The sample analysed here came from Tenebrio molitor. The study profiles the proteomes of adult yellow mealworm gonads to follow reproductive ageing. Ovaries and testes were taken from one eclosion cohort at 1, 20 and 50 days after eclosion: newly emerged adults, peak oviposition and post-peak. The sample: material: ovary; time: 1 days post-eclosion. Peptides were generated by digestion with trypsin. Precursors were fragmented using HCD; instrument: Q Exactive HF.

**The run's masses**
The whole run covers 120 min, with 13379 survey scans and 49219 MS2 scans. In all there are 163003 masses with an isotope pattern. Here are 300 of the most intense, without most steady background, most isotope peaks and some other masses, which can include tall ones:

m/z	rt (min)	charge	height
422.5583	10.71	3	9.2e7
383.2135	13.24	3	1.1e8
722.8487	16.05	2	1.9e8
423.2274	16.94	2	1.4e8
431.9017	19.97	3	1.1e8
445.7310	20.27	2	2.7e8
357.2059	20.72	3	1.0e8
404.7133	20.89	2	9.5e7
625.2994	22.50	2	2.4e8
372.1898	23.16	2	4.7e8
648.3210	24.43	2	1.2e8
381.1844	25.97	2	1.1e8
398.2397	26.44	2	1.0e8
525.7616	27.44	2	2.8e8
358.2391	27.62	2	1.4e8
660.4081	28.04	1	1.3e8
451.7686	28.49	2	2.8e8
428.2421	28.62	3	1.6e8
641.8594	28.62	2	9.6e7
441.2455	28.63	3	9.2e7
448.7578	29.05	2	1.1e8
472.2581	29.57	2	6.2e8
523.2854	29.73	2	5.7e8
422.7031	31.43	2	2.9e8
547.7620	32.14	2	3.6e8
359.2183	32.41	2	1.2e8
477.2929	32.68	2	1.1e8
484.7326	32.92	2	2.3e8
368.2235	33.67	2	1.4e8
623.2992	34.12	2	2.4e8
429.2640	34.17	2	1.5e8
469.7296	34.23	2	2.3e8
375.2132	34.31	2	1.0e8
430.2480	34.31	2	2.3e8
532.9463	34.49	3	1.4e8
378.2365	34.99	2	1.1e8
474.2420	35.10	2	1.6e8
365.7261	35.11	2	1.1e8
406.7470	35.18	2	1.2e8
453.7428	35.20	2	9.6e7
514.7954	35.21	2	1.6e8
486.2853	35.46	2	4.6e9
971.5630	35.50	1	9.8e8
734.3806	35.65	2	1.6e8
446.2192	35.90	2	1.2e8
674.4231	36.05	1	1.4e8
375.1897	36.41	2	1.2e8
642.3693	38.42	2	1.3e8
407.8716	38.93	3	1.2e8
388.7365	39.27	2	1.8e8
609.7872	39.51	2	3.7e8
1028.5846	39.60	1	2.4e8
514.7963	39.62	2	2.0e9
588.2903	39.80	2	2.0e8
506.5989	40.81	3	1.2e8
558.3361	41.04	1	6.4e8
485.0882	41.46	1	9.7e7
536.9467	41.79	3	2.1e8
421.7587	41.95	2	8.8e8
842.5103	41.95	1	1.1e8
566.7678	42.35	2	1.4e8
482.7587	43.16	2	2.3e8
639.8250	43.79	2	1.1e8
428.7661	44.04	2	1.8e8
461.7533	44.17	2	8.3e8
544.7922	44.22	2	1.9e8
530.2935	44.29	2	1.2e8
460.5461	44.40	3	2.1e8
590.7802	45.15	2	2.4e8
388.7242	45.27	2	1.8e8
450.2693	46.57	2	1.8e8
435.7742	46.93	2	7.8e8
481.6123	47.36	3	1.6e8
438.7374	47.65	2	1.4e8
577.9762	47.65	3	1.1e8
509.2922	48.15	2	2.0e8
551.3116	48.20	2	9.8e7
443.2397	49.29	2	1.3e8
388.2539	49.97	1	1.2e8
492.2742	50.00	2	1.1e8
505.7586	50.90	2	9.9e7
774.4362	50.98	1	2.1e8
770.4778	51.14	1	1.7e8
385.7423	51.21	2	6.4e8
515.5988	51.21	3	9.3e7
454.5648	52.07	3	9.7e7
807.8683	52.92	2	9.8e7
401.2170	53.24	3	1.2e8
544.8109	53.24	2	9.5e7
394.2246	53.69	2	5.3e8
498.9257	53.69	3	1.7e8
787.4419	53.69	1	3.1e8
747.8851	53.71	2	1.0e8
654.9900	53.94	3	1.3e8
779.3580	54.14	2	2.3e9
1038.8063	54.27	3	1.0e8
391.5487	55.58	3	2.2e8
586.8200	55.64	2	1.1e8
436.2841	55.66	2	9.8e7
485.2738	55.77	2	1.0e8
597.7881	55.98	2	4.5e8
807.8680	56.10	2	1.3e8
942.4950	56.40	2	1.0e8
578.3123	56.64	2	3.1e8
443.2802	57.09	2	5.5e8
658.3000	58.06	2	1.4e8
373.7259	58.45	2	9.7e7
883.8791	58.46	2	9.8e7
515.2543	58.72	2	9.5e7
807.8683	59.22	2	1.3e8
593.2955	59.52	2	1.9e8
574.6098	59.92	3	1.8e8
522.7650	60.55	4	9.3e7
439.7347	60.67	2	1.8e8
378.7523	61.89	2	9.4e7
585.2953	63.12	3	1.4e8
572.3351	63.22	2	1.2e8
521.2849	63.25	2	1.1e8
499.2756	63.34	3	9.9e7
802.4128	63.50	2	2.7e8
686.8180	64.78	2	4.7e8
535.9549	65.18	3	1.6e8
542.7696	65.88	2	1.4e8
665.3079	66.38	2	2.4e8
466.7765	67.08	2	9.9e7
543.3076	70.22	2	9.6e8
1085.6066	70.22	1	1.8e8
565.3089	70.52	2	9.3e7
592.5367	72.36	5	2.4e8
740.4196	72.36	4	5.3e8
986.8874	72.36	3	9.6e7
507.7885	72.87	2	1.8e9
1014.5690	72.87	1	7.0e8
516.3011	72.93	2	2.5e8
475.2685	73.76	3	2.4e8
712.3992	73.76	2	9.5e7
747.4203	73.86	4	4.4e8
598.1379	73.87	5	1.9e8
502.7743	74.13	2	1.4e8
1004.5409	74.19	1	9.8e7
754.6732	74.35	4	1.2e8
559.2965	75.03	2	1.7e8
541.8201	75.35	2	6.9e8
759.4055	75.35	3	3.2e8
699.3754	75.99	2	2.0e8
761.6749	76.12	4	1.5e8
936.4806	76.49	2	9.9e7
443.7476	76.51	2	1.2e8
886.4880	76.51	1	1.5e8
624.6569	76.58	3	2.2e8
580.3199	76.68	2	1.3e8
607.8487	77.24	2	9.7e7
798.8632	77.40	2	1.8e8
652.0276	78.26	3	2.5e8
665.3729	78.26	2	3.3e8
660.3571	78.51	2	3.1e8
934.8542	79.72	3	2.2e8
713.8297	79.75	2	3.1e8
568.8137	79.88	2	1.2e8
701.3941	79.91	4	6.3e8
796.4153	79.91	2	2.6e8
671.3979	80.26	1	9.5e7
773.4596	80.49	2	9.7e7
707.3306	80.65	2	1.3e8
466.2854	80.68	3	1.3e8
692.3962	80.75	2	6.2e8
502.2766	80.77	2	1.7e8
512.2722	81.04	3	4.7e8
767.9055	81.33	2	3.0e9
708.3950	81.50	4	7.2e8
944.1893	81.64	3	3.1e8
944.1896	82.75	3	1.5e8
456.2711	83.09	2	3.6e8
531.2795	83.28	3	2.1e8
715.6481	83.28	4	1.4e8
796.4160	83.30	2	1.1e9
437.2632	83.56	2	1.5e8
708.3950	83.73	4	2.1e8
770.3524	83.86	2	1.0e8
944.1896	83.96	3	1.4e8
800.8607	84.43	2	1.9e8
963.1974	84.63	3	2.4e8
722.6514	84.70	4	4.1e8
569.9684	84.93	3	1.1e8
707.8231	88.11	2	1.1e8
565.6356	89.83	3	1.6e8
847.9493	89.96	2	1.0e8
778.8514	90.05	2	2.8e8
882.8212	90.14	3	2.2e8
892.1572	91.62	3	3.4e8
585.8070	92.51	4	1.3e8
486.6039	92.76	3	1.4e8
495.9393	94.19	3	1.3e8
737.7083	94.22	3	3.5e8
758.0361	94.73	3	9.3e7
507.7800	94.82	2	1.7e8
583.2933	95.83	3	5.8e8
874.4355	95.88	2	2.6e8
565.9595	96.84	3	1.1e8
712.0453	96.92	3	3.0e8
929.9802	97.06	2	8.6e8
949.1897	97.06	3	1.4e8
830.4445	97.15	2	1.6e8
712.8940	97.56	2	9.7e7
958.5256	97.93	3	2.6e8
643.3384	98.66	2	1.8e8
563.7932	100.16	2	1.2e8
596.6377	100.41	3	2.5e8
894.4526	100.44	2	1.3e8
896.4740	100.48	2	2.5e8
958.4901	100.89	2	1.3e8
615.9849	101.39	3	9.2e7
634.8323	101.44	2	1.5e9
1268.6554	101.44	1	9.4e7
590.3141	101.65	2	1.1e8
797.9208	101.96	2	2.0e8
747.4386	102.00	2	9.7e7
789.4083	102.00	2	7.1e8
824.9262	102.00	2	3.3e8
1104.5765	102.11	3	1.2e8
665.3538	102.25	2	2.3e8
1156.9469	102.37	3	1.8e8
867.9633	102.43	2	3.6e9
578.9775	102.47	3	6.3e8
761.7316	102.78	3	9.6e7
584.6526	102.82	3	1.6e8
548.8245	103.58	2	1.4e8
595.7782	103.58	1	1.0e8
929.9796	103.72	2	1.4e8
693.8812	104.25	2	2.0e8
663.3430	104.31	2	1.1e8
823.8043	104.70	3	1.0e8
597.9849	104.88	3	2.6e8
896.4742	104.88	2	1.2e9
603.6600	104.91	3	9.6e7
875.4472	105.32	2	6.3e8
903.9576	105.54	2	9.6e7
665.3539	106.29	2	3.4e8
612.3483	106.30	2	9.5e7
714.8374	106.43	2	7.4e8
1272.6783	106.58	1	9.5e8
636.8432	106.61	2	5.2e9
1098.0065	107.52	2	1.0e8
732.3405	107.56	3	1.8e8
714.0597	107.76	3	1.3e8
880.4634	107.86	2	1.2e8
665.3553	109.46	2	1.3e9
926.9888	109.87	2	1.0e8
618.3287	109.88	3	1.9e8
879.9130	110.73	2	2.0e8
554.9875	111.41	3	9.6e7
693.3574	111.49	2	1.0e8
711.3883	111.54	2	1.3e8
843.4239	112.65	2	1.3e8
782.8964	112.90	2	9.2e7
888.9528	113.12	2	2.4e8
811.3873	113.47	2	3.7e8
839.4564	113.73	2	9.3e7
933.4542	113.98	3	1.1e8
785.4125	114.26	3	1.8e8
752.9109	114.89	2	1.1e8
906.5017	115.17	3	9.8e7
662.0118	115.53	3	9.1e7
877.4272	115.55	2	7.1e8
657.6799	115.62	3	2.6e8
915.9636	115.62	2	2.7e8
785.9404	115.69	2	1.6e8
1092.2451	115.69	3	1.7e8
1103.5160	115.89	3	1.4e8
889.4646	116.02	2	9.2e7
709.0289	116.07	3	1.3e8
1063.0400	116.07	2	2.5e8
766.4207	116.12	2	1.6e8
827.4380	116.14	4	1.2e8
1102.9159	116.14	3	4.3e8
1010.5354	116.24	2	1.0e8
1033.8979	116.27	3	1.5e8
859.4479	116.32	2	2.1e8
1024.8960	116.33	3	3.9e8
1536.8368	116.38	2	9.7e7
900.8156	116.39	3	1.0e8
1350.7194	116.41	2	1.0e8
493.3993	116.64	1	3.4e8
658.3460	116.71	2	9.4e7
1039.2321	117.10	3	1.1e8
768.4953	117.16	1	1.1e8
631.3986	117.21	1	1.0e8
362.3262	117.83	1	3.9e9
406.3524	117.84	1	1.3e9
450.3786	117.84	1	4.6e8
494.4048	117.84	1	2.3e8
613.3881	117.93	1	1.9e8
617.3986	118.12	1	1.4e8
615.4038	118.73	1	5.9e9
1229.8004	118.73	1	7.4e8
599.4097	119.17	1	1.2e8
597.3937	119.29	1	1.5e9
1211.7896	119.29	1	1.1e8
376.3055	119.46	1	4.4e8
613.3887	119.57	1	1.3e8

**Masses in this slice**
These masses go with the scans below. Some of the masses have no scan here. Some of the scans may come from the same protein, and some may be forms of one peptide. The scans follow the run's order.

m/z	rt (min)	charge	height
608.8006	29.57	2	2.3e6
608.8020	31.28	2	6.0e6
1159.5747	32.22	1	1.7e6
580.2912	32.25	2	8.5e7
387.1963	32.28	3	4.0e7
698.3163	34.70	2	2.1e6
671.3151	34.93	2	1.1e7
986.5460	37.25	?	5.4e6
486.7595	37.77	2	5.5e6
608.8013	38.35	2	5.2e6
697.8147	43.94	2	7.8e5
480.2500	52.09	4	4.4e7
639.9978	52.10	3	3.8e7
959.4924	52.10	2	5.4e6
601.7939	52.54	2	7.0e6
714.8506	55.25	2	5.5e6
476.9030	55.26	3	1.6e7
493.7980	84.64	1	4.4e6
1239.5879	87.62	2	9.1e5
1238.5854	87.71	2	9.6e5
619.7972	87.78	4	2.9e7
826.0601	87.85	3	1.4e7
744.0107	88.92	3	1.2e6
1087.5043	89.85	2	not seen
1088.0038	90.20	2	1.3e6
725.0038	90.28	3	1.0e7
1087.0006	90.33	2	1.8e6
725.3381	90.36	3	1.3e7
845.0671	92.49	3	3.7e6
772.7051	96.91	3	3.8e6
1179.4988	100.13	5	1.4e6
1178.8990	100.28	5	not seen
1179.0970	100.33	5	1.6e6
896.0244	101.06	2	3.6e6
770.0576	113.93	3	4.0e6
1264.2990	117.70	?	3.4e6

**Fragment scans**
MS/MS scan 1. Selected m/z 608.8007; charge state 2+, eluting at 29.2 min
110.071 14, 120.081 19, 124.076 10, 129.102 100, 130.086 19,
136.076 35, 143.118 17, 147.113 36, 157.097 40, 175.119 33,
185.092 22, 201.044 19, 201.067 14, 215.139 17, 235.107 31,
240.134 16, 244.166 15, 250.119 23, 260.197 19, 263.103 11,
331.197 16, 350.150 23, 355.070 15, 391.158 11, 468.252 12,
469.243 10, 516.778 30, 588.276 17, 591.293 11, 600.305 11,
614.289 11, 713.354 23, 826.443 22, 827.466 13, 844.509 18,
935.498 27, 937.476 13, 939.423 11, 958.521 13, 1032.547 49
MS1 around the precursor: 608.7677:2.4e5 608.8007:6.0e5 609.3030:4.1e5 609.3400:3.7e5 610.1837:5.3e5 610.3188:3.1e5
Proposed peptide: DFQIVSH(+57.02)GEK (confidence 0.50); alternatively DFQIVSHGE(+57.02)K (confidence 0.25); alternatively other (confidence 0.25)
Same sequence; the site is what is uncertain.
Annotated peaks (top candidate):
ion	m/z
Imm-H	110.071
Imm-F	120.081
y1-H2O	129.102
y1-NH3	130.086
y1	147.113
a2	235.107
b2	263.103
b3	391.158
y8-NH3²⁺	469.243
y5	614.289
y6	713.354
y7	826.443
y8-NH3	937.476

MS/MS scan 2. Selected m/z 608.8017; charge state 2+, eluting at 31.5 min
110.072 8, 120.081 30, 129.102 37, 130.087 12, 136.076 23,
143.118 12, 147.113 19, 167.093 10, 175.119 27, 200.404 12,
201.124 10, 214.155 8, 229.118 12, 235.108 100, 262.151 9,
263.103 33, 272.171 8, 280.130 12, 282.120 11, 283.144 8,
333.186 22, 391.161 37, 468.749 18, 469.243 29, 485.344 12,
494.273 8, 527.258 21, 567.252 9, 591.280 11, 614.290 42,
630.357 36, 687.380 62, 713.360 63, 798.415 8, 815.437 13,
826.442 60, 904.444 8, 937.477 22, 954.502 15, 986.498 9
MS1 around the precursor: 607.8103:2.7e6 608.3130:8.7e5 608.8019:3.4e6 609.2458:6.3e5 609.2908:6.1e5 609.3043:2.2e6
Proposed peptide: DFQIVSH(+57.02)GEK (confidence 0.50); alternatively DFQIVSHGE(+57.02)K (confidence 0.25); alternatively other (confidence 0.25)
Same sequence; the site is what is uncertain.
Annotated peaks (top candidate):
ion	m/z
Imm-H	110.072
Imm-F	120.081
y1-H2O	129.102
y1-NH3	130.087
y1	147.113
a2	235.108
b2	263.103
internal SH(+57.02)	282.120
b3	391.161
y8-H2O²⁺	468.749
y8-NH3²⁺	469.243
internal IVSH(+57.02)	494.273
y4	527.258
y5	614.290
y6	713.360
y7	826.442
y8-NH3	937.477
y8	954.502

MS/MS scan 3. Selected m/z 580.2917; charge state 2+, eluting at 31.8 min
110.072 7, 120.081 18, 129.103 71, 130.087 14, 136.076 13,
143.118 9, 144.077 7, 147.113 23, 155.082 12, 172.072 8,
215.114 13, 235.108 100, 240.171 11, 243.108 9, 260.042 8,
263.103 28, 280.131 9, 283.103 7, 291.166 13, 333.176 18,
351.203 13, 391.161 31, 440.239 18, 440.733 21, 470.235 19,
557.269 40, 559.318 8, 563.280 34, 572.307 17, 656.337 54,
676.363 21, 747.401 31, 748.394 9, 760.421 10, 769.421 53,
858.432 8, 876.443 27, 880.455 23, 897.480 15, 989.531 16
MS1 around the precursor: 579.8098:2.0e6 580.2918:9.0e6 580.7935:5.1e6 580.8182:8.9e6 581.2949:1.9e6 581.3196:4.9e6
Proposed peptide: DFQIVSHGEK (confidence 0.99)
Annotated peaks:
ion	m/z
Imm-H	110.072
Imm-F	120.081
y1-H2O	129.103
y1-NH3	130.087
y1	147.113
a2	235.108
b2	263.103
y3	333.176
b3	391.161
y8-H2O²⁺	440.239
y8-NH3²⁺	440.733
y4	470.235
y5	557.269
y6	656.337
y7	769.421
y8-NH3	880.455
y8	897.480

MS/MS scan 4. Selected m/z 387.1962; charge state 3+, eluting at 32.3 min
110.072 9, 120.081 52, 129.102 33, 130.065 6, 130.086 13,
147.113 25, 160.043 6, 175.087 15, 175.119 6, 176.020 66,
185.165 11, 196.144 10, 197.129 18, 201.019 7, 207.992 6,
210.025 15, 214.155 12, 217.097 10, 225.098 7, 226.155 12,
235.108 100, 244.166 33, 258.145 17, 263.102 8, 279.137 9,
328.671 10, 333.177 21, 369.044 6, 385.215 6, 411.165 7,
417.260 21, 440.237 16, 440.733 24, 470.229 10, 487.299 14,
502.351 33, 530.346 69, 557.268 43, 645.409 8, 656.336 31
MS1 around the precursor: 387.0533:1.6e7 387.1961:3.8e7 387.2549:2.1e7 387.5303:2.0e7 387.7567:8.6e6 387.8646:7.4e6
The same neutral mass as scan 3, at another charge and at about the same time. The peaks in common include scan 3's b2, y1, y3, y5 and y6.
Proposed peptide: DFQIVSHGEK (confidence 0.99)
Annotated peaks:
ion	m/z
Imm-H	110.072
Imm-F	120.081
y1-H2O	129.102
y1-NH3	130.086
y1	147.113
internal SH	225.098
a2	235.108
y2-H2O	258.145
b2	263.102
y5²⁺	279.137
y6²⁺	328.671
y3	333.177
y7²⁺	385.215
internal SHGE	411.165
y8-H2O²⁺	440.237
y8-NH3²⁺	440.733
y5	557.268
y6	656.336

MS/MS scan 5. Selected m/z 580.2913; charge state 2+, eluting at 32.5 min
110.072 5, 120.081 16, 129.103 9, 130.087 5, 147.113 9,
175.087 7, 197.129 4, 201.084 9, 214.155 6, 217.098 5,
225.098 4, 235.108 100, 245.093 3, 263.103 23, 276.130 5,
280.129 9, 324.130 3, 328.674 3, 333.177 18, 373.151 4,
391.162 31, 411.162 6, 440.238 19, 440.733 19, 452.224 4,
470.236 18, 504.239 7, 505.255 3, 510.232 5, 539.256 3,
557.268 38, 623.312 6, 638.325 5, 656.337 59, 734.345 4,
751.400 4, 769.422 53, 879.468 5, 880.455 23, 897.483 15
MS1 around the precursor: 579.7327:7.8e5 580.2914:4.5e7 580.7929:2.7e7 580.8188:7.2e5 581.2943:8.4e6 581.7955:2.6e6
Same precursor as scan 3. Recurring here: that scan's b3, y1, y3, y4, y5, y6, y7 and y8.
Proposed peptide: DFQIVSHGEK (confidence 0.99)
Annotated peaks:
ion	m/z
Imm-H	110.072
Imm-F	120.081
y1-H2O	129.103
y1-NH3	130.087
y1	147.113
internal SH	225.098
a2	235.108
b2-H2O	245.093
b2	263.103
internal HGE	324.130
y6²⁺	328.674
y3	333.177
b3-H2O	373.151
b3	391.162
internal SHGE	411.162
y8-H2O²⁺	440.238
y8-NH3²⁺	440.733
y4-H2O	452.224
y4	470.236
y5-H2O	539.256
y5	557.268
y6-H2O	638.325
y6	656.337
y7	769.422
y8-H2O	879.468
y8-NH3	880.455
y8	897.483

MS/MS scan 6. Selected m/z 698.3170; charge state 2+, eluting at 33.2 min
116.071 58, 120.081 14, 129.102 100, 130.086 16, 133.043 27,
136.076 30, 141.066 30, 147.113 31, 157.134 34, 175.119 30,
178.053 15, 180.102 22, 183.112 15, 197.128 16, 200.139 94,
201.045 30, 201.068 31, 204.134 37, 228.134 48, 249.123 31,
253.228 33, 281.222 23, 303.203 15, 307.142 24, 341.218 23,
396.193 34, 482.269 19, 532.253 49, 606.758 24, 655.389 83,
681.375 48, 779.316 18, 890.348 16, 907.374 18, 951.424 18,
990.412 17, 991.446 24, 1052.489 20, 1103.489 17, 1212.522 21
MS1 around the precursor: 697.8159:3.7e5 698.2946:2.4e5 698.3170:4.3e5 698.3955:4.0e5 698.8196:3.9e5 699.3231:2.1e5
Proposed peptide: NILM(+15.99)QSC(+57.02)PQC(+57.02)K at M+1 (confidence 0.99)
Annotated peaks:
ion	m/z
y1-H2O	129.102
y1-NH3	130.086
Imm-C(cam)	133.043
y1	147.113
a2	200.139
b2	228.134
y2	307.142
b3	341.218
y4	532.253
y6	779.316
y7-NH3	890.348
y7	907.374
y8-CH4SO	990.412
y9-CH4SO	1103.489

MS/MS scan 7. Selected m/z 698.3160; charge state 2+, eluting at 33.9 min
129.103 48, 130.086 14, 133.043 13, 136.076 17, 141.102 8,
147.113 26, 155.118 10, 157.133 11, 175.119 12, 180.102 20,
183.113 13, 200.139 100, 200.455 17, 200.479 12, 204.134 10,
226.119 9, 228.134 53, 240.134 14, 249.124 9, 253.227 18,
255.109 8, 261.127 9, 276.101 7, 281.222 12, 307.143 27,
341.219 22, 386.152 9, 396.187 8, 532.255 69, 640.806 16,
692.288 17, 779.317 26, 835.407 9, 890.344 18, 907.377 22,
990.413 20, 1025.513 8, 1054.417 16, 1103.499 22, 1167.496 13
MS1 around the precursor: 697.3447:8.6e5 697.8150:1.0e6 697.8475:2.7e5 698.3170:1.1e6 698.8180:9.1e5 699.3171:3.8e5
Proposed peptide: NILM(+15.99)QSC(+57.02)PQC(+57.02)K at M+1 (confidence 0.99)
Annotated peaks:
ion	m/z
y1-H2O	129.103
y1-NH3	130.086
Imm-C(cam)	133.043
y1	147.113
a2	200.139
internal PQ	226.119
b2	228.134
internal LM(+15.99)	261.127
internal M(+15.99)Q	276.101
y2	307.143
b3	341.219
internal C(+57.02)PQ	386.152
y4	532.255
y5	692.288
y6	779.317
y7-NH3	890.344
y7	907.377
y8-CH4SO	990.413
y8	1054.417
y9-CH4SO	1103.499
y9	1167.496

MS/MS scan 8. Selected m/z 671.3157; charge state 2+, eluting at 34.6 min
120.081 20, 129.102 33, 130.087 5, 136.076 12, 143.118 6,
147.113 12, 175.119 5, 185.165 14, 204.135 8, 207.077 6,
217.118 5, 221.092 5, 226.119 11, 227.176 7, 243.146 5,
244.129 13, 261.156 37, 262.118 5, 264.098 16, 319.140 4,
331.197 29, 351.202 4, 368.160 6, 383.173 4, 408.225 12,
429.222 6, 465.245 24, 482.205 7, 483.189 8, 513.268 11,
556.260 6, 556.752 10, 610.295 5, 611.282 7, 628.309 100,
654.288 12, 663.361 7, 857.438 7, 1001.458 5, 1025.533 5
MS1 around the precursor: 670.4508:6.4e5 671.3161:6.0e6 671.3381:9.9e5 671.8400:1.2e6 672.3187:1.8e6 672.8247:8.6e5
Proposed peptide: DSNPAH(+57.02)NVAGFR (confidence 0.40); alternatively other (confidence 0.60)
Annotated peaks:
ion	m/z
Imm-F	120.081
y1	175.119
y7²⁺	429.222
y9²⁺	513.268
y6	663.361
y7	857.438
y9	1025.533

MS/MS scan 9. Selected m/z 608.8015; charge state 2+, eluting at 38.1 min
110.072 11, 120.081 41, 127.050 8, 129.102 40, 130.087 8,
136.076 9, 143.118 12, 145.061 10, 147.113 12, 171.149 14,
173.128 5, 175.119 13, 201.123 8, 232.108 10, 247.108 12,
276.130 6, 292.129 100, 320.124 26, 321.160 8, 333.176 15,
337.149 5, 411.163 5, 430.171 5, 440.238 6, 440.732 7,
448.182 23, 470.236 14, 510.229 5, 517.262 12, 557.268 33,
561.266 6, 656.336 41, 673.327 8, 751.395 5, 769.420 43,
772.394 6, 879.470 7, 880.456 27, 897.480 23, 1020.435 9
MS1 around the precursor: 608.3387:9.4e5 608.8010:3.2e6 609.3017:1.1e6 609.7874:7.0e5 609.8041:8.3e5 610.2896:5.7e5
Proposed peptide: D(+57.02)FQIVSHGEK (confidence 0.35); alternatively (+57.02)-DFQIVSHGEK (confidence 0.30); alternatively other (confidence 0.35)
Same sequence; the site is what is uncertain.
Annotated peaks (top candidate):
ion	m/z
Imm-H	110.072
Imm-F	120.081
y1-H2O	129.102
y1-NH3	130.087
a1	145.061
y1	147.113
a2	292.129
b2	320.124
y3	333.176
internal SHGE	411.163
b3-H2O	430.171
y8-H2O²⁺	440.238
y8-NH3²⁺	440.732
b3	448.182
y4	470.236
y5	557.268
b4	561.266
y6	656.336
y7	769.420
y8-H2O	879.470
y8-NH3	880.456
y8	897.480

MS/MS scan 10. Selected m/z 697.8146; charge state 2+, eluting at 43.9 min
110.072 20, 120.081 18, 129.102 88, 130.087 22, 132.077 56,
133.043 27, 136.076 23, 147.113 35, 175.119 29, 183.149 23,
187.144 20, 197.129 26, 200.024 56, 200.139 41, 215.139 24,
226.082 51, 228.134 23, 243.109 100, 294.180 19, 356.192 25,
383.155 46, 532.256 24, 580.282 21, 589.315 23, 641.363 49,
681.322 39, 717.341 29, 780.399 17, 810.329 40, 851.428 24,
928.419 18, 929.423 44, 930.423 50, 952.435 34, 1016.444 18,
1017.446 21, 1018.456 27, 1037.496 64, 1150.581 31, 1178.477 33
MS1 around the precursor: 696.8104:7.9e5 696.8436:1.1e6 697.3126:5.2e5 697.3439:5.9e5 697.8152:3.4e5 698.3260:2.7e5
Proposed peptide: NILM(+15.99)QSC(+57.02)PQC(+57.02)K (confidence 0.55); alternatively other (confidence 0.45)
Annotated peaks:
ion	m/z
y1-H2O	129.102
y1-NH3	130.087
Imm-C(cam)	133.043
y1	147.113
a2	200.139
b2	228.134
y4	532.256

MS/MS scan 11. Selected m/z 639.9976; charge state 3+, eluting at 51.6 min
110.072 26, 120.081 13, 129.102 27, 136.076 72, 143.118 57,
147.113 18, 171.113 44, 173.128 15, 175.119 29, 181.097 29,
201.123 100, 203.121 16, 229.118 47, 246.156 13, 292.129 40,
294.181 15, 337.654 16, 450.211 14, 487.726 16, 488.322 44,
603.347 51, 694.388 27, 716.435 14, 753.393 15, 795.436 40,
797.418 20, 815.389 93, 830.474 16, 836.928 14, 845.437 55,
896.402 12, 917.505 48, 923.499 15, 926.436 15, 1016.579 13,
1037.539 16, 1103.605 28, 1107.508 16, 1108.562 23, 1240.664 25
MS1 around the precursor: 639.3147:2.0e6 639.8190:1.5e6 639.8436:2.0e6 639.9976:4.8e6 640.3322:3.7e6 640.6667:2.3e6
Proposed peptide: VEPSHQHSVSNIDLSLR (confidence 0.99)
Annotated peaks:
ion	m/z
Imm-H	110.072
y1	175.119
a2	201.123
b2	229.118
internal PSHQ	450.211
y4	488.322
y5	603.347
y6	716.435
y13²⁺	753.393
y7	830.474
y15-NH3²⁺	836.928
y15²⁺	845.437
y8	917.505
y9	1016.579
y10	1103.605
y11	1240.664

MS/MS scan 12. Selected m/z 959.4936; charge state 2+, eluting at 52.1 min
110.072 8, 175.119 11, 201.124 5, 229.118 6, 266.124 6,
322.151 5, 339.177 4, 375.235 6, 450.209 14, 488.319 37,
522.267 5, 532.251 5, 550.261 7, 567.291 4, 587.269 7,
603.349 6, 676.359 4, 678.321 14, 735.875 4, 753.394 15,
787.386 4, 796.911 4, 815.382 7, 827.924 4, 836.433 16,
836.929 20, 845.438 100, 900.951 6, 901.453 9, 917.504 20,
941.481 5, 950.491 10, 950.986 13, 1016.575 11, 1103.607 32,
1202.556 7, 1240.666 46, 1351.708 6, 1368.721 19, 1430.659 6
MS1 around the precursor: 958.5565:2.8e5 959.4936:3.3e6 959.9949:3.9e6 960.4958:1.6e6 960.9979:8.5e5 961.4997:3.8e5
Same neutral mass as scan 11, at another charge. Shared peaks include that scan's y4, y5, y8, y9, y10, y11, y13²⁺ and y15²⁺.
Proposed peptide: VEPSHQHSVSNIDLSLR (confidence 0.99)
Annotated peaks:
ion	m/z
Imm-H	110.072
y1	175.119
a2	201.124
b2	229.118
internal HQ	266.124
internal PSH	322.151
y3	375.235
internal PSHQ	450.209
y4	488.319
a5	522.267
b5-H2O	532.251
b5	550.261
internal PSHQH	587.269
y5	603.349
y12-NH3²⁺	676.359
b6	678.321
y13²⁺	753.394
a7	787.386
y14²⁺	796.911
b7	815.382
y15-H2O²⁺	836.433
y15-NH3²⁺	836.929
y15²⁺	845.438
y16-H2O²⁺	900.951
y16-NH3²⁺	901.453
y8	917.504
parent-H2O²⁺	950.491
parent-NH3²⁺	950.986
y9	1016.575
y10	1103.607
b11	1202.556
y11	1240.666
y12-NH3	1351.708
y12	1368.721
b13	1430.659

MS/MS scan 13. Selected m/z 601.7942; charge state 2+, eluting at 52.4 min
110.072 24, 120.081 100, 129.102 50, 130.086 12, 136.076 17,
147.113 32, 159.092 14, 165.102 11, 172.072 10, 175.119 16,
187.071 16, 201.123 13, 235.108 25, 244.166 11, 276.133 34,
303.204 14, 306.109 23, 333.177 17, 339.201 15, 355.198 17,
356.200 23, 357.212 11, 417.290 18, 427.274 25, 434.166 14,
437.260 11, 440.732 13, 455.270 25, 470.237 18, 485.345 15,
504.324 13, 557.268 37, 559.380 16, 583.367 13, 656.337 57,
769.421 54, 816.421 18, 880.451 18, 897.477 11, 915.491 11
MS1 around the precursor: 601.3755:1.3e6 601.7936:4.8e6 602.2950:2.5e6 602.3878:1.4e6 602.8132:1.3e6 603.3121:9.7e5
Relative to scan 3, the neutral mass is about 43.01 Da heavier. Recurring here: scan 3's y1, y3, y4, y5, y6, y7 and y8. Shifted by that mass: scan 3's b2 to 306.109, b3 to 434.166.
Proposed peptide: (+43.01)-DFQIVSHGEK (confidence 0.80); alternatively other (confidence 0.20)
Annotated peaks:
ion	m/z
Imm-H	110.072
Imm-F	120.081
y1-H2O	129.102
y1-NH3	130.086
y1	147.113
internal GE	187.071
internal FQ	276.133
b2	306.109
y3	333.177
b3	434.166
y8-NH3²⁺	440.732
y4	470.237
y5	557.268
y6	656.337
y7	769.421
y8-NH3	880.451
y8	897.477

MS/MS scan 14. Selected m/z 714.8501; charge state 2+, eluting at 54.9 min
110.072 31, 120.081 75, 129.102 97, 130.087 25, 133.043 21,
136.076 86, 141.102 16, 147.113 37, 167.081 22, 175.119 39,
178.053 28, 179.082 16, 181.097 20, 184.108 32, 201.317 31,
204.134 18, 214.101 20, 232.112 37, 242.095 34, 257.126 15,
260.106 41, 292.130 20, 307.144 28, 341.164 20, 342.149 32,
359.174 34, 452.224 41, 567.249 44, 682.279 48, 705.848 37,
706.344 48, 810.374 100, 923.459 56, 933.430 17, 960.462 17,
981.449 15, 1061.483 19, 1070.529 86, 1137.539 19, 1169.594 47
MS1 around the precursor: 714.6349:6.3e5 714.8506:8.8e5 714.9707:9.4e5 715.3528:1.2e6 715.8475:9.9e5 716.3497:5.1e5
Proposed peptide: QMVFIKDDYNR (confidence 0.99)
Annotated peaks:
ion	m/z
Imm-F	120.081
Imm-Y	136.076
y1	175.119
a2	232.112
b2-H2O	242.095
b2	260.106
b3-H2O	341.164
b3-NH3	342.149
b3	359.174
y3	452.224
y4	567.249
y5	682.279
parent-H2O²⁺	705.848
parent-NH3²⁺	706.344
y6	810.374
y7	923.459
y8	1070.529
y9	1169.594

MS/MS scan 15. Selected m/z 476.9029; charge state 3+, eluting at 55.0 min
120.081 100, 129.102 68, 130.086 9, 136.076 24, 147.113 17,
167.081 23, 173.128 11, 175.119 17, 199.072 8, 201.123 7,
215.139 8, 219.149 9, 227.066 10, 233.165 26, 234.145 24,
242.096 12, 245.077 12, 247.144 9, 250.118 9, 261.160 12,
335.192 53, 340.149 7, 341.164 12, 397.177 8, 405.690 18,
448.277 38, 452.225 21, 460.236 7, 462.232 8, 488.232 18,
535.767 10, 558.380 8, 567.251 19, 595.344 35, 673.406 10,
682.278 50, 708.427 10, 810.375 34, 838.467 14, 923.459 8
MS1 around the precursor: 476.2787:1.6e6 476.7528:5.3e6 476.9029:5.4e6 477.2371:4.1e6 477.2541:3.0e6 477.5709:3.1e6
Same neutral mass as scan 14, in a different charge state and at about the same time. Shared peaks include that scan's y1, y3, y4, y5, y6 and y7.
Proposed peptide: QMVFIKDDYNR (confidence 0.99)
Annotated peaks:
ion	m/z
Imm-F	120.081
Imm-Y	136.076
y1	175.119
internal VF-CO	219.149
internal FI-CO	233.165
b2-H2O	242.096
internal VF	247.144
internal FI	261.160
b3-H2O	341.164
y6-NH3²⁺	397.177
y6²⁺	405.690
y3	452.225
y7²⁺	462.232
b4-H2O	488.232
y8²⁺	535.767
y4	567.251
y5	682.278
y6	810.375
y7	923.459

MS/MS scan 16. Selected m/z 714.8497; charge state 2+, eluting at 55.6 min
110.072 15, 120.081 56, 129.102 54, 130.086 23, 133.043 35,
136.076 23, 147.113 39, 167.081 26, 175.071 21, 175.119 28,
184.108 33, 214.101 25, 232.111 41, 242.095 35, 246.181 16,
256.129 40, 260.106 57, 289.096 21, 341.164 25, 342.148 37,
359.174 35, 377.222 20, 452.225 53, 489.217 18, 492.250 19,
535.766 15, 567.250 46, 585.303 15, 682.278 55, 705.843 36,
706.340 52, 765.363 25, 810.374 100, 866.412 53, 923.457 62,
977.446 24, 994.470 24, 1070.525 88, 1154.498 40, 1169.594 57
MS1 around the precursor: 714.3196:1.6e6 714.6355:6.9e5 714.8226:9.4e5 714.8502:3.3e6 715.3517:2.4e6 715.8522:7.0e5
The same precursor as scan 14. The peaks in common include scan 14's y1, y3, y4, y5, y6, y7, y8 and y9.
Proposed peptide: QMVFIKDDYNR (confidence 0.99)
Annotated peaks:
ion	m/z
Imm-F	120.081
Imm-Y	136.076
y1	175.119
a2	232.111
b2-H2O	242.095
b2	260.106
b3-H2O	341.164
b3-NH3	342.148
b3	359.174
y3	452.225
b4-NH3	489.217
y8²⁺	535.766
y4	567.250
y9²⁺	585.303
y5	682.278
parent-H2O²⁺	705.843
parent-NH3²⁺	706.340
y6	810.374
y7	923.457
y8	1070.525
y9	1169.594

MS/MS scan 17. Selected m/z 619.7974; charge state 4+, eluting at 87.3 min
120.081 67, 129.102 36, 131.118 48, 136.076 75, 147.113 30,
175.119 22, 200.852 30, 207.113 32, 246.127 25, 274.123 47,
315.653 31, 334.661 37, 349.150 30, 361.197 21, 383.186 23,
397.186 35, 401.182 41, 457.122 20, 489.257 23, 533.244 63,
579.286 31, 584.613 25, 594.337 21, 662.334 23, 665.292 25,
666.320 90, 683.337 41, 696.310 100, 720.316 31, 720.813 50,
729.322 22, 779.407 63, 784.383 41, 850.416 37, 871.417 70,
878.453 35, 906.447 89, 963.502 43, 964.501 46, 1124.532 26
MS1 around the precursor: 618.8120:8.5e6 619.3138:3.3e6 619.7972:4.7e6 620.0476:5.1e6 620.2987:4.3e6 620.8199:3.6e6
Proposed peptide: FRNDYPLIQDDDLSTGHQWR (confidence 0.99)
Annotated peaks:
ion	m/z
Imm-F	120.081
Imm-Y	136.076
y1	175.119
y2	361.197
b6²⁺	397.186
y3	489.257
b4	533.244
y11²⁺	665.292
y5	683.337
b5	696.310
y12-H2O²⁺	720.316
y12-NH3²⁺	720.813
y12²⁺	729.322
y6	784.383
y7	871.417
a7	878.453
b7	906.447

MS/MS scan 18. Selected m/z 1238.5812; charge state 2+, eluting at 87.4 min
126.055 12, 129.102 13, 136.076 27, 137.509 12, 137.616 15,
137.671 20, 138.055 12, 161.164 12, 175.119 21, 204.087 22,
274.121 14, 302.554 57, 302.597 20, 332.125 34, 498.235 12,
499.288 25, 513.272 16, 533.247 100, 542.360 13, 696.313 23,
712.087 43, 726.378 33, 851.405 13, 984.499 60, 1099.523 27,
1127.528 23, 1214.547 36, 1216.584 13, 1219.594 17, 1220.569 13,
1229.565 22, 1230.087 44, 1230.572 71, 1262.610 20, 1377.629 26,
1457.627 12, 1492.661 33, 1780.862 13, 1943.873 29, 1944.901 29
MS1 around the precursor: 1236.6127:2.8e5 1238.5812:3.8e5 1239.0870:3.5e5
The same neutral mass as scan 17, at another charge and at about the same time. The peaks in common include scan 17's b4, b5 and y1.
Proposed peptide: FRNDYPLIQDDDLSTGHQWR (confidence 0.90)
Annotated peaks:
ion	m/z
Imm-Y	136.076
y1	175.119
b4	533.247
b5	696.313
y8	984.499
y9	1099.523
y10	1214.547
parent-H2O²⁺	1229.565
parent-NH3²⁺	1230.087
b10	1262.610
b11	1377.629
y12	1457.627
b12	1492.661
y15	1780.862

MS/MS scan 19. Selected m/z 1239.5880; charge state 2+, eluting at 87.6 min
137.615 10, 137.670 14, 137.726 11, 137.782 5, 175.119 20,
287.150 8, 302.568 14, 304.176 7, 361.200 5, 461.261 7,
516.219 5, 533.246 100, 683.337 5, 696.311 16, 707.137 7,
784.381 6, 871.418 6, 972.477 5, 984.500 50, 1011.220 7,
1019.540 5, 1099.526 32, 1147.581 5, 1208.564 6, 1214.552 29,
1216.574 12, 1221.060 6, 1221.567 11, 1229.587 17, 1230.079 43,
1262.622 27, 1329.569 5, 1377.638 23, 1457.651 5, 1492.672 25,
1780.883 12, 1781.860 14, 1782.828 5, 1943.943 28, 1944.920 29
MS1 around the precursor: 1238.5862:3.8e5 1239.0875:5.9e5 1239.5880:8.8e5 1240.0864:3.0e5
Proposed peptide: FRNDYPLIQDDDLSTGHQWR at M+2 (confidence 0.99)
Annotated peaks:
ion	m/z
y1	175.119
b2-NH3	287.150
b2	304.176
y2	361.200
b4-NH3	516.219
b4	533.246
y5	683.337
b5	696.311
y6	784.381
y7	871.418
y16²⁺	972.477
y8	984.500
b8	1019.540
y9	1099.526
b9	1147.581
y10	1214.552
parent-H2O²⁺	1229.587
parent-NH3²⁺	1230.079
b10	1262.622
y11	1329.569
b11	1377.638
y12	1457.651
b12	1492.672
y15	1780.883
y16	1943.943

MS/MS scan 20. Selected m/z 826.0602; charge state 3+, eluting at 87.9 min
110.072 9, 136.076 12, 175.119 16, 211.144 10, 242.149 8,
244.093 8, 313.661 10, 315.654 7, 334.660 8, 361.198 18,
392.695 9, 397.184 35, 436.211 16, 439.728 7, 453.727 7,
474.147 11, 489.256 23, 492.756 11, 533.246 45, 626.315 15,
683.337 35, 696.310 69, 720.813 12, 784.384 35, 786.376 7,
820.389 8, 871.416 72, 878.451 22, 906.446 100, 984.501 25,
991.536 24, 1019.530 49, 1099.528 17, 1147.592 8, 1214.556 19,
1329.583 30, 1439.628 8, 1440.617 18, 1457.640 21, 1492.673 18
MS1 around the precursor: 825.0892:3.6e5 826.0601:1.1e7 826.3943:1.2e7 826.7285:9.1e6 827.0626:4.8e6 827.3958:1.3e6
Same neutral mass as scan 17, in a different charge state. The peaks in common include that scan's b6²⁺, b7, y1, y2, y3, y5, y6 and y7.
Proposed peptide: FRNDYPLIQDDDLSTGHQWR (confidence 0.99)
Annotated peaks:
ion	m/z
Imm-H	110.072
Imm-Y	136.076
y1	175.119
internal PL	211.144
internal IQ	242.149
internal QD	244.093
y4²⁺	313.661
y2	361.198
y6²⁺	392.695
b6²⁺	397.184
y7²⁺	436.211
b7²⁺	453.727
internal QDDD	474.147
y3	489.256
y8²⁺	492.756
b4	533.246
y4	626.315
y5	683.337
b5	696.310
y12-NH3²⁺	720.813
y6	784.384
parent-NH3³⁺	820.389
y7	871.416
a7	878.451
b7	906.446
y8	984.501
a8	991.536
b8	1019.530
y9	1099.528
b9	1147.592
y10	1214.556
y11	1329.583
y12-H2O	1439.628
y12-NH3	1440.617
y12	1457.640
b12	1492.673

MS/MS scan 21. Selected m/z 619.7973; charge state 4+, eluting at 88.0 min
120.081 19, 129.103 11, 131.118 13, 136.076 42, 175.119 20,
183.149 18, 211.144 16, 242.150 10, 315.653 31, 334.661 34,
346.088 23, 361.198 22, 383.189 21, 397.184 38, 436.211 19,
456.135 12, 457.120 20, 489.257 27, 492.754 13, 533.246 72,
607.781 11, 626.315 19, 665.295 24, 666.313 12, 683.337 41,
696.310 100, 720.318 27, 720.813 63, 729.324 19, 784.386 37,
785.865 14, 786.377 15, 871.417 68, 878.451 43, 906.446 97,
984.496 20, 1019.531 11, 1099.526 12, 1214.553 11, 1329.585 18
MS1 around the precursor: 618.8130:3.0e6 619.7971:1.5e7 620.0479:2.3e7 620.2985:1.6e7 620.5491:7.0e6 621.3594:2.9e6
The same precursor as scan 17. The peaks in common include that scan's y1, y2, y3, y5, y6, y7, y11²⁺ and y12²⁺.
Proposed peptide: FRNDYPLIQDDDLSTGHQWR (confidence 0.99)
Annotated peaks:
ion	m/z
Imm-F	120.081
Imm-Y	136.076
y1	175.119
internal PL-CO	183.149
internal PL	211.144
internal IQ	242.150
internal DDD	346.088
y2	361.198
b6²⁺	397.184
y7²⁺	436.211
y3	489.257
y8²⁺	492.754
b4	533.246
y10²⁺	607.781
y4	626.315
y11²⁺	665.295
y5-NH3	666.313
y5	683.337
b5	696.310
y12-H2O²⁺	720.318
y12-NH3²⁺	720.813
y12²⁺	729.324
y6	784.386
y13²⁺	785.865
y7	871.417
a7	878.451
b7	906.446
y8	984.496
b8	1019.531
y9	1099.526
y10	1214.553
y11	1329.585

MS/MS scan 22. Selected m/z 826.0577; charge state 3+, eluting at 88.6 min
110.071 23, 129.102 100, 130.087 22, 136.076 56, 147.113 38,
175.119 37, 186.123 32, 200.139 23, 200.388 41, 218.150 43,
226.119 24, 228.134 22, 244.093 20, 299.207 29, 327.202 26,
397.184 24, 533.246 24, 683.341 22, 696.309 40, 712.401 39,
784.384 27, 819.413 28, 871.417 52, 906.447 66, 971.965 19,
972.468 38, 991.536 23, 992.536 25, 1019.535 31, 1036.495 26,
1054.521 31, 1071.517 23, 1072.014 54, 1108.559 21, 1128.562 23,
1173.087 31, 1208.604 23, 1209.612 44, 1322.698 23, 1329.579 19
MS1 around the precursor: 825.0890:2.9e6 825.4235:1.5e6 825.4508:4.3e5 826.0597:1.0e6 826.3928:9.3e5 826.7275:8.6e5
The same neutral mass as scan 18, at another charge. The peaks in common include scan 18's b4, b5 and y1.
Proposed peptide: FRNDYPLIQDDDLSTGHQWR (confidence 0.99)
Annotated peaks:
ion	m/z
Imm-H	110.071
Imm-Y	136.076
y1	175.119
b6²⁺	397.184
b4	533.246
y5	683.341
b5	696.309
y6	784.384
y7	871.417
b7	906.447
y16²⁺	972.468
a8	991.536
a8+i	992.536
b8	1019.535
y11	1329.579

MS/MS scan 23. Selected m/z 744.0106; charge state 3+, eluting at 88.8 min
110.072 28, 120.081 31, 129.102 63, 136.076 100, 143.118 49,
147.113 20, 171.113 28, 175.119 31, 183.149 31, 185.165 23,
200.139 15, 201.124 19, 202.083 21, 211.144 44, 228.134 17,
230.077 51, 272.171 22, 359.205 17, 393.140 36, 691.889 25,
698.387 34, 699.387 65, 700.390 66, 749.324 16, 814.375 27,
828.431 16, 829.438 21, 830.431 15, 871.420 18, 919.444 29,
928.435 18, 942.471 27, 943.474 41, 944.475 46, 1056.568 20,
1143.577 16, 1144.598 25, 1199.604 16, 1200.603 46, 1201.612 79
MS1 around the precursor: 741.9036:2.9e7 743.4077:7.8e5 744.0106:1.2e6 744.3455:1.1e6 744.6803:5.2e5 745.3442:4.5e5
Proposed peptide: NDYPLIQDDDLSTGH(+57.02)QWR (confidence 0.20); alternatively NDYPLIQDD(+57.02)DLSTGHQWR (confidence 0.05); alternatively NDYPLIQDDD(+57.02)LSTGHQWR (confidence 0.05); alternatively NDYPLIQD(+57.02)DDLSTGHQWR (confidence 0.05); alternatively other (confidence 0.65)
Same sequence; the site is what is uncertain.
Annotated peaks (top candidate):
ion	m/z
Imm-H	110.072
Imm-Y	136.076
y1	175.119
a2	202.083
b2	230.077
b3	393.140
y12-NH3²⁺	749.324
y13²⁺	814.375
y15²⁺	919.444
y7	928.435

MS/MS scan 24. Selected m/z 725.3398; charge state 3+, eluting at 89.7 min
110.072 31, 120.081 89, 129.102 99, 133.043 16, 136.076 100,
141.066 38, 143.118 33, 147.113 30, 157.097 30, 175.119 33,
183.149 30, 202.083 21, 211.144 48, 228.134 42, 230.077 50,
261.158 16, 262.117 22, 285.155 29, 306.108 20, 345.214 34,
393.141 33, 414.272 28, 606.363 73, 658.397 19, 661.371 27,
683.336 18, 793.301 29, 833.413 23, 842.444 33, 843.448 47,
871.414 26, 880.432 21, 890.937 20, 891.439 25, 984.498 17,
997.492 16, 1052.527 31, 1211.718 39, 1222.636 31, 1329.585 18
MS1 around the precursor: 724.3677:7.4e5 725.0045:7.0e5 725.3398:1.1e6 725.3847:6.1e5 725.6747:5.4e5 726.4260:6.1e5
Proposed peptide: NDYPLIQDDDLSTGHQWR at M+1 (confidence 0.90)
Annotated peaks:
ion	m/z
Imm-H	110.072
Imm-Y	136.076
y1	175.119
a2	202.083
b2	230.077
b3	393.141
y5	683.336
y14-H2O²⁺	833.413
y7	871.414
y15²⁺	890.937
y15²⁺+i	891.439
y8	984.498
y11	1329.585

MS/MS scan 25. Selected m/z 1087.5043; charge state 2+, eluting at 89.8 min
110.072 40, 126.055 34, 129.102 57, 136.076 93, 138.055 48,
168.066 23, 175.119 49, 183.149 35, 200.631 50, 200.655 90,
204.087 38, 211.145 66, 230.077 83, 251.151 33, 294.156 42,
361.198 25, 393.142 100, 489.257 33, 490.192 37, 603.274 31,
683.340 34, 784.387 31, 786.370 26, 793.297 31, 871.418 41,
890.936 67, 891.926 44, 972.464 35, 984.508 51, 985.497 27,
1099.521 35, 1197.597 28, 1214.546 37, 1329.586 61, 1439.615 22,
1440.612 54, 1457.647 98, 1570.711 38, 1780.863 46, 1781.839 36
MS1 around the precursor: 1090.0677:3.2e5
Proposed peptide: NDYPLIQDDDLSTGHQWR at M+1 (confidence 0.99)
Annotated peaks:
ion	m/z
Imm-H	110.072
Imm-Y	136.076
y1	175.119
internal PL-CO	183.149
internal PL	211.145
b2	230.077
y2	361.198
b3	393.142
y3	489.257
b4	490.192
b5	603.274
y5	683.340
y6	784.387
y7	871.418
y15²⁺	890.936
y16²⁺	972.464
y8	984.508
y9	1099.521
y10	1214.546
y11	1329.586
y12-H2O	1439.615
y12-NH3	1440.612
y12	1457.647
y13	1570.711
y15	1780.863

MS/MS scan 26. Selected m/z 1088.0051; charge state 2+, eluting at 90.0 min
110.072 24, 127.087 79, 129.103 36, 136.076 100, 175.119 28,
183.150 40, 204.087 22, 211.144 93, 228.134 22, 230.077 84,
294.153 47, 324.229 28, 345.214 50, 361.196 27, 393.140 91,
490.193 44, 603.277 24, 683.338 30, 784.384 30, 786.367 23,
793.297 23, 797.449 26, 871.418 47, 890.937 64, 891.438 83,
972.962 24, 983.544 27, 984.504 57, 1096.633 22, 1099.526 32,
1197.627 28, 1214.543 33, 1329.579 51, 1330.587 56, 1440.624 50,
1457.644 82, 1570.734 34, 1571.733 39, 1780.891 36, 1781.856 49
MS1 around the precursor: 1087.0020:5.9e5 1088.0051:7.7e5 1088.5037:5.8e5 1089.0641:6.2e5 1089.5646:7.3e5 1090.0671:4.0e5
Proposed peptide: NDYPLIQDDDLSTGHQWR at M+2 (confidence 0.99)
Annotated peaks:
ion	m/z
Imm-H	110.072
Imm-Y	136.076
y1	175.119
internal PL-CO	183.150
internal PL	211.144
b2	230.077
internal PLI	324.229
y2	361.196
b3	393.140
b4	490.193
b5	603.277
y5	683.338
y6	784.384
y7	871.418
y15²⁺	890.937
y15²⁺+i	891.438
y8	984.504
y9	1099.526
y10	1214.543
y11	1329.579
y11+i	1330.587
y12-NH3	1440.624
y12	1457.644
y13	1570.734
y13+i	1571.733

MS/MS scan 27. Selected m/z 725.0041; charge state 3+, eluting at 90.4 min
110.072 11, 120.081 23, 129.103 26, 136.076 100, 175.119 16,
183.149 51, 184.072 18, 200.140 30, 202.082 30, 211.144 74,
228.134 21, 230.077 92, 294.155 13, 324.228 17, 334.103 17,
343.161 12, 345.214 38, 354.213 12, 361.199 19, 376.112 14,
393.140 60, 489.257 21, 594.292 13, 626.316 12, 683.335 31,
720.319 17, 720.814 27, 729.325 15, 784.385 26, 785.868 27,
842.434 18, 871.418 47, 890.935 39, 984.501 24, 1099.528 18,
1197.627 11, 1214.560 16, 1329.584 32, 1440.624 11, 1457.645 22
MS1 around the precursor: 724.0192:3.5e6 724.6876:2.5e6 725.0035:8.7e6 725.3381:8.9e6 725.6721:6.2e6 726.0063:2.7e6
Against scan 18, this peptide measures about 303.16 Da lighter. The peaks in common include scan 18's y1, y8, y9, y10 and y12.
Proposed peptide: NDYPLIQDDDLSTGHQWR (confidence 0.99)
Annotated peaks:
ion	m/z
Imm-H	110.072
Imm-Y	136.076
y1	175.119
internal PL-CO	183.149
a2	202.082
internal PL	211.144
b2	230.077
internal PLI	324.228
y2	361.199
b3-NH3	376.112
b3	393.140
y3	489.257
y15³⁺	594.292
y4	626.316
y5	683.335
y12-H2O²⁺	720.319
y12-NH3²⁺	720.814
y12²⁺	729.325
y6	784.385
y13²⁺	785.868
y7	871.418
y15²⁺	890.935
y8	984.501
y9	1099.528
y10	1214.560
y11	1329.584
y12-NH3	1440.624
y12	1457.645

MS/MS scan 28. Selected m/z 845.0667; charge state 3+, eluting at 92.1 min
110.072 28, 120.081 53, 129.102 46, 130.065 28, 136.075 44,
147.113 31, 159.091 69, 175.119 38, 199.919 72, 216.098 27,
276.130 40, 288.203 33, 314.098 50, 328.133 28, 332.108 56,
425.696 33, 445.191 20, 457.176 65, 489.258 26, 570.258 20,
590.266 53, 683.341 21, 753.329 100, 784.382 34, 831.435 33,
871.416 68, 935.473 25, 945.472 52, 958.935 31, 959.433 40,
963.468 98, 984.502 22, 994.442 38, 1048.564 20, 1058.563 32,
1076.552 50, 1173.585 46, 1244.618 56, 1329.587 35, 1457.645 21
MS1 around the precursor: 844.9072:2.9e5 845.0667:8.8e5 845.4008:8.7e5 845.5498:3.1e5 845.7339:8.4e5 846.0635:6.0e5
Relative to scan 17, this peptide measures about 57.02 Da heavier. Shared peaks include that scan's y1, y3, y5, y6 and y7. Moved by the same mass, divided by the ion's charge: that scan's b4 to 590.266, b5 to 753.329, b6²⁺ to 425.696, b7 to 963.468.
Proposed peptide: (+57.02)-FRNDYPLIQDDDLSTGHQWR (confidence 0.65); alternatively FRND(+57.02)YPLIQDDDLSTGHQWR (confidence 0.05); alternatively other (confidence 0.30)
Same sequence; the site is what is uncertain.
Annotated peaks (top candidate):
ion	m/z
Imm-H	110.072
Imm-F	120.081
Imm-Y	136.075
Imm-W	159.091
y1	175.119
b6²⁺	425.696
y3	489.258
b4	590.266
y5	683.341
b5	753.329
y6	784.382
y7	871.416
a7	935.473
b7-H2O	945.472
b7	963.468
y8	984.502
a8	1048.564
b8	1076.552
y11	1329.587
y12	1457.645

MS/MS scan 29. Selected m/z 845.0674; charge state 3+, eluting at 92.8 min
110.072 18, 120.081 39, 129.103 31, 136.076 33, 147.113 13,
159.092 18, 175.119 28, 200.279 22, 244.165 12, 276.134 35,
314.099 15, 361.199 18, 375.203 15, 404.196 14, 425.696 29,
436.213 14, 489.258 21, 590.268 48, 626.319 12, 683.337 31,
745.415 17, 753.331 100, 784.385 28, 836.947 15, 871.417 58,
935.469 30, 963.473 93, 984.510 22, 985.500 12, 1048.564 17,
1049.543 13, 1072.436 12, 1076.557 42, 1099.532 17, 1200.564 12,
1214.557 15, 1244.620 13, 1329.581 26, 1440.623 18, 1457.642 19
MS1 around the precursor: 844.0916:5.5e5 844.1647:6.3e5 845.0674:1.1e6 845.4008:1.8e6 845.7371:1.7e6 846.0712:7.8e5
Compared with scan 17, this peptide measures about 57.02 Da heavier. The peaks in common include that scan's y1, y3, y5, y6 and y7. Moved by the same mass, divided by the ion's charge: that scan's b4 to 590.268, b5 to 753.331, b6²⁺ to 425.696, b7 to 963.473.
Proposed peptide: (+57.02)-FRNDYPLIQDDDLSTGHQWR (confidence 0.70); alternatively other (confidence 0.30)
Annotated peaks:
ion	m/z
Imm-H	110.072
Imm-F	120.081
Imm-Y	136.076
Imm-W	159.092
y1	175.119
b2	361.199
b6²⁺	425.696
y7²⁺	436.213
y3	489.258
b4	590.268
y4	626.319
y5	683.337
b5	753.331
y6	784.385
y7	871.417
a7	935.469
b7	963.473
y8	984.510
a8	1048.564
b8	1076.557
y9	1099.532
y10	1214.557
y11	1329.581
y12-NH3	1440.623
y12	1457.642

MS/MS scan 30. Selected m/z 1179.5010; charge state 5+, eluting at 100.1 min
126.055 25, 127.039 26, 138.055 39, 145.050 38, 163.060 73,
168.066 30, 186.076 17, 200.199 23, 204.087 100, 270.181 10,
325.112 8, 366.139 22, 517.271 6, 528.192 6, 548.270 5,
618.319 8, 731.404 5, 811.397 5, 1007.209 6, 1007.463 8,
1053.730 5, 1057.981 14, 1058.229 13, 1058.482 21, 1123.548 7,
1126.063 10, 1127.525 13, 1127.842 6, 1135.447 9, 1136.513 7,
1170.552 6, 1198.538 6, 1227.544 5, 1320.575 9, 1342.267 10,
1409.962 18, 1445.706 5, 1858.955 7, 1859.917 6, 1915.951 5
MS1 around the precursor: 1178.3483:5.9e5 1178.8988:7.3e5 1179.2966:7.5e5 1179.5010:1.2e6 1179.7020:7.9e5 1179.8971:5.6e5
Proposed peptide: none found

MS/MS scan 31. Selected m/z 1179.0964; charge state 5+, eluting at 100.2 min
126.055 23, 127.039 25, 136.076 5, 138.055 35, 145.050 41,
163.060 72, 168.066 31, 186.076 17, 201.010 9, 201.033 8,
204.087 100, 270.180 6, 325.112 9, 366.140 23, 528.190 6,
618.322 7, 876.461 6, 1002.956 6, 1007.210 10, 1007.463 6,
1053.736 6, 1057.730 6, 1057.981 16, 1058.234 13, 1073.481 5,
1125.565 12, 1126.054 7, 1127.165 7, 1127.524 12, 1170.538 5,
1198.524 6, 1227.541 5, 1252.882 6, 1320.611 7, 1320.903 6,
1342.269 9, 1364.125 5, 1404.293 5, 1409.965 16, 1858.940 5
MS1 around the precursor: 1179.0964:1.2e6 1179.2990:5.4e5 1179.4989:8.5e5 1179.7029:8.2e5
Proposed peptide: unknown

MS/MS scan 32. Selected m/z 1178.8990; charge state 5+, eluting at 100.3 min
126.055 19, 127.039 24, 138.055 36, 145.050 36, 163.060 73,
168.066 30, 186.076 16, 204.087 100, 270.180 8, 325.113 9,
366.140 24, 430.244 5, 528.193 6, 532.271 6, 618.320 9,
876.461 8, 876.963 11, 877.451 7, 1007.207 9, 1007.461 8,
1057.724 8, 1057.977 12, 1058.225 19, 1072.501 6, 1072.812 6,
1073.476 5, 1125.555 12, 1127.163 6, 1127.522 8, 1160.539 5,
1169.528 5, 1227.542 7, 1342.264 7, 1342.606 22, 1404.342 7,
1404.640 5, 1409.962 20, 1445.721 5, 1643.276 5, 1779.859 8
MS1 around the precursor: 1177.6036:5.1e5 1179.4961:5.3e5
Proposed peptide: unassigned

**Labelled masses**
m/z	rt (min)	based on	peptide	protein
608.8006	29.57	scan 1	DFQIVSH(+57.02)GEK (only a guess)	Vitellogenin domain-containing protein (A0A8J6H863), if the peptide is right
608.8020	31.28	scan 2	DFQIVSH(+57.02)GEK (only a guess)	Vitellogenin domain-containing protein (A0A8J6H863), if the peptide is right
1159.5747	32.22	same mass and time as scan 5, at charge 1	DFQIVSHGEK	Vitellogenin domain-containing protein (A0A8J6H863)
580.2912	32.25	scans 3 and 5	DFQIVSHGEK	Vitellogenin domain-containing protein (A0A8J6H863)
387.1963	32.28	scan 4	DFQIVSHGEK	Vitellogenin domain-containing protein (A0A8J6H863)
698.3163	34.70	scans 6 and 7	NILM(+15.99)QSC(+57.02)PQC(+57.02)K at M+1	Vitellogenin domain-containing protein (A0A8J6H863)
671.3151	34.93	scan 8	DSNPAH(+57.02)NVAGFR (only a guess)	Vitellogenin domain-containing protein (A0A8J6H863), if the peptide is right
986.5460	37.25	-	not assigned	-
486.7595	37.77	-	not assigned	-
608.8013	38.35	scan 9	D(+57.02)FQIVSHGEK (only a guess)	Vitellogenin domain-containing protein (A0A8J6H863), if the peptide is right
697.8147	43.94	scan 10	NILM(+15.99)QSC(+57.02)PQC(+57.02)K (uncertain)	Vitellogenin domain-containing protein (A0A8J6H863), if the peptide is right
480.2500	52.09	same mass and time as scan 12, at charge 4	VEPSHQHSVSNIDLSLR	Vitellogenin domain-containing protein (A0A8J6H863)
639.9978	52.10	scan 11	VEPSHQHSVSNIDLSLR	Vitellogenin domain-containing protein (A0A8J6H863)
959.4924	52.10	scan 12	VEPSHQHSVSNIDLSLR	Vitellogenin domain-containing protein (A0A8J6H863)
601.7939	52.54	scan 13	(+43.01)-DFQIVSHGEK (uncertain)	Vitellogenin domain-containing protein (A0A8J6H863), if the peptide is right
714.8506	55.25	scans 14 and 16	QMVFIKDDYNR	Vitellogenin domain-containing protein (A0A8J6H863)
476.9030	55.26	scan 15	QMVFIKDDYNR	Vitellogenin domain-containing protein (A0A8J6H863)
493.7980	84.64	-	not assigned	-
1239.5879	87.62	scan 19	FRNDYPLIQDDDLSTGHQWR at M+2	Vitellogenin domain-containing protein (A0A8J6H863)
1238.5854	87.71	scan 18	FRNDYPLIQDDDLSTGHQWR	Vitellogenin domain-containing protein (A0A8J6H863)
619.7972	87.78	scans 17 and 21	FRNDYPLIQDDDLSTGHQWR	Vitellogenin domain-containing protein (A0A8J6H863)
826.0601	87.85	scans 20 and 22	FRNDYPLIQDDDLSTGHQWR	Vitellogenin domain-containing protein (A0A8J6H863)
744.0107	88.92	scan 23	NDYPLIQDDDLSTGH(+57.02)QWR (only a guess)	Vitellogenin domain-containing protein (A0A8J6H863), if the peptide is right
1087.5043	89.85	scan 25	NDYPLIQDDDLSTGHQWR at M+1	Vitellogenin domain-containing protein (A0A8J6H863)
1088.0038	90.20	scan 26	NDYPLIQDDDLSTGHQWR at M+2	Vitellogenin domain-containing protein (A0A8J6H863)
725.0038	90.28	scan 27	NDYPLIQDDDLSTGHQWR	Vitellogenin domain-containing protein (A0A8J6H863)
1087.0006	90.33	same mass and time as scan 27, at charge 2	NDYPLIQDDDLSTGHQWR	Vitellogenin domain-containing protein (A0A8J6H863)
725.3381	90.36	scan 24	NDYPLIQDDDLSTGHQWR at M+1	Vitellogenin domain-containing protein (A0A8J6H863)
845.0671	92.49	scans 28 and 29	(+57.02)-FRNDYPLIQDDDLSTGHQWR (uncertain)	Vitellogenin domain-containing protein (A0A8J6H863), if the peptide is right
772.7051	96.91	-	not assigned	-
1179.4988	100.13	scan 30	not assigned	-
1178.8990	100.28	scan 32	not assigned	-
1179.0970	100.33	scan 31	not assigned	-
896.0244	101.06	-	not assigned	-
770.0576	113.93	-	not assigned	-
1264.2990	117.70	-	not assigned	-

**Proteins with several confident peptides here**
- Scans 3, 4, 5, 6, 7, 11, 12, 14, 15, 16, 17, 18, 19, 20, 21, 22, 24, 25, 26 and 27: 6 peptides of Vitellogenin domain-containing protein (GEV33_012923, A0A8J6H863). These scans cover residues 2325-2376 and 2439-2455 of its 4800 residues. Scans 1, 2, 8, 9, 10, 13, 23, 28 and 29 may belong here too.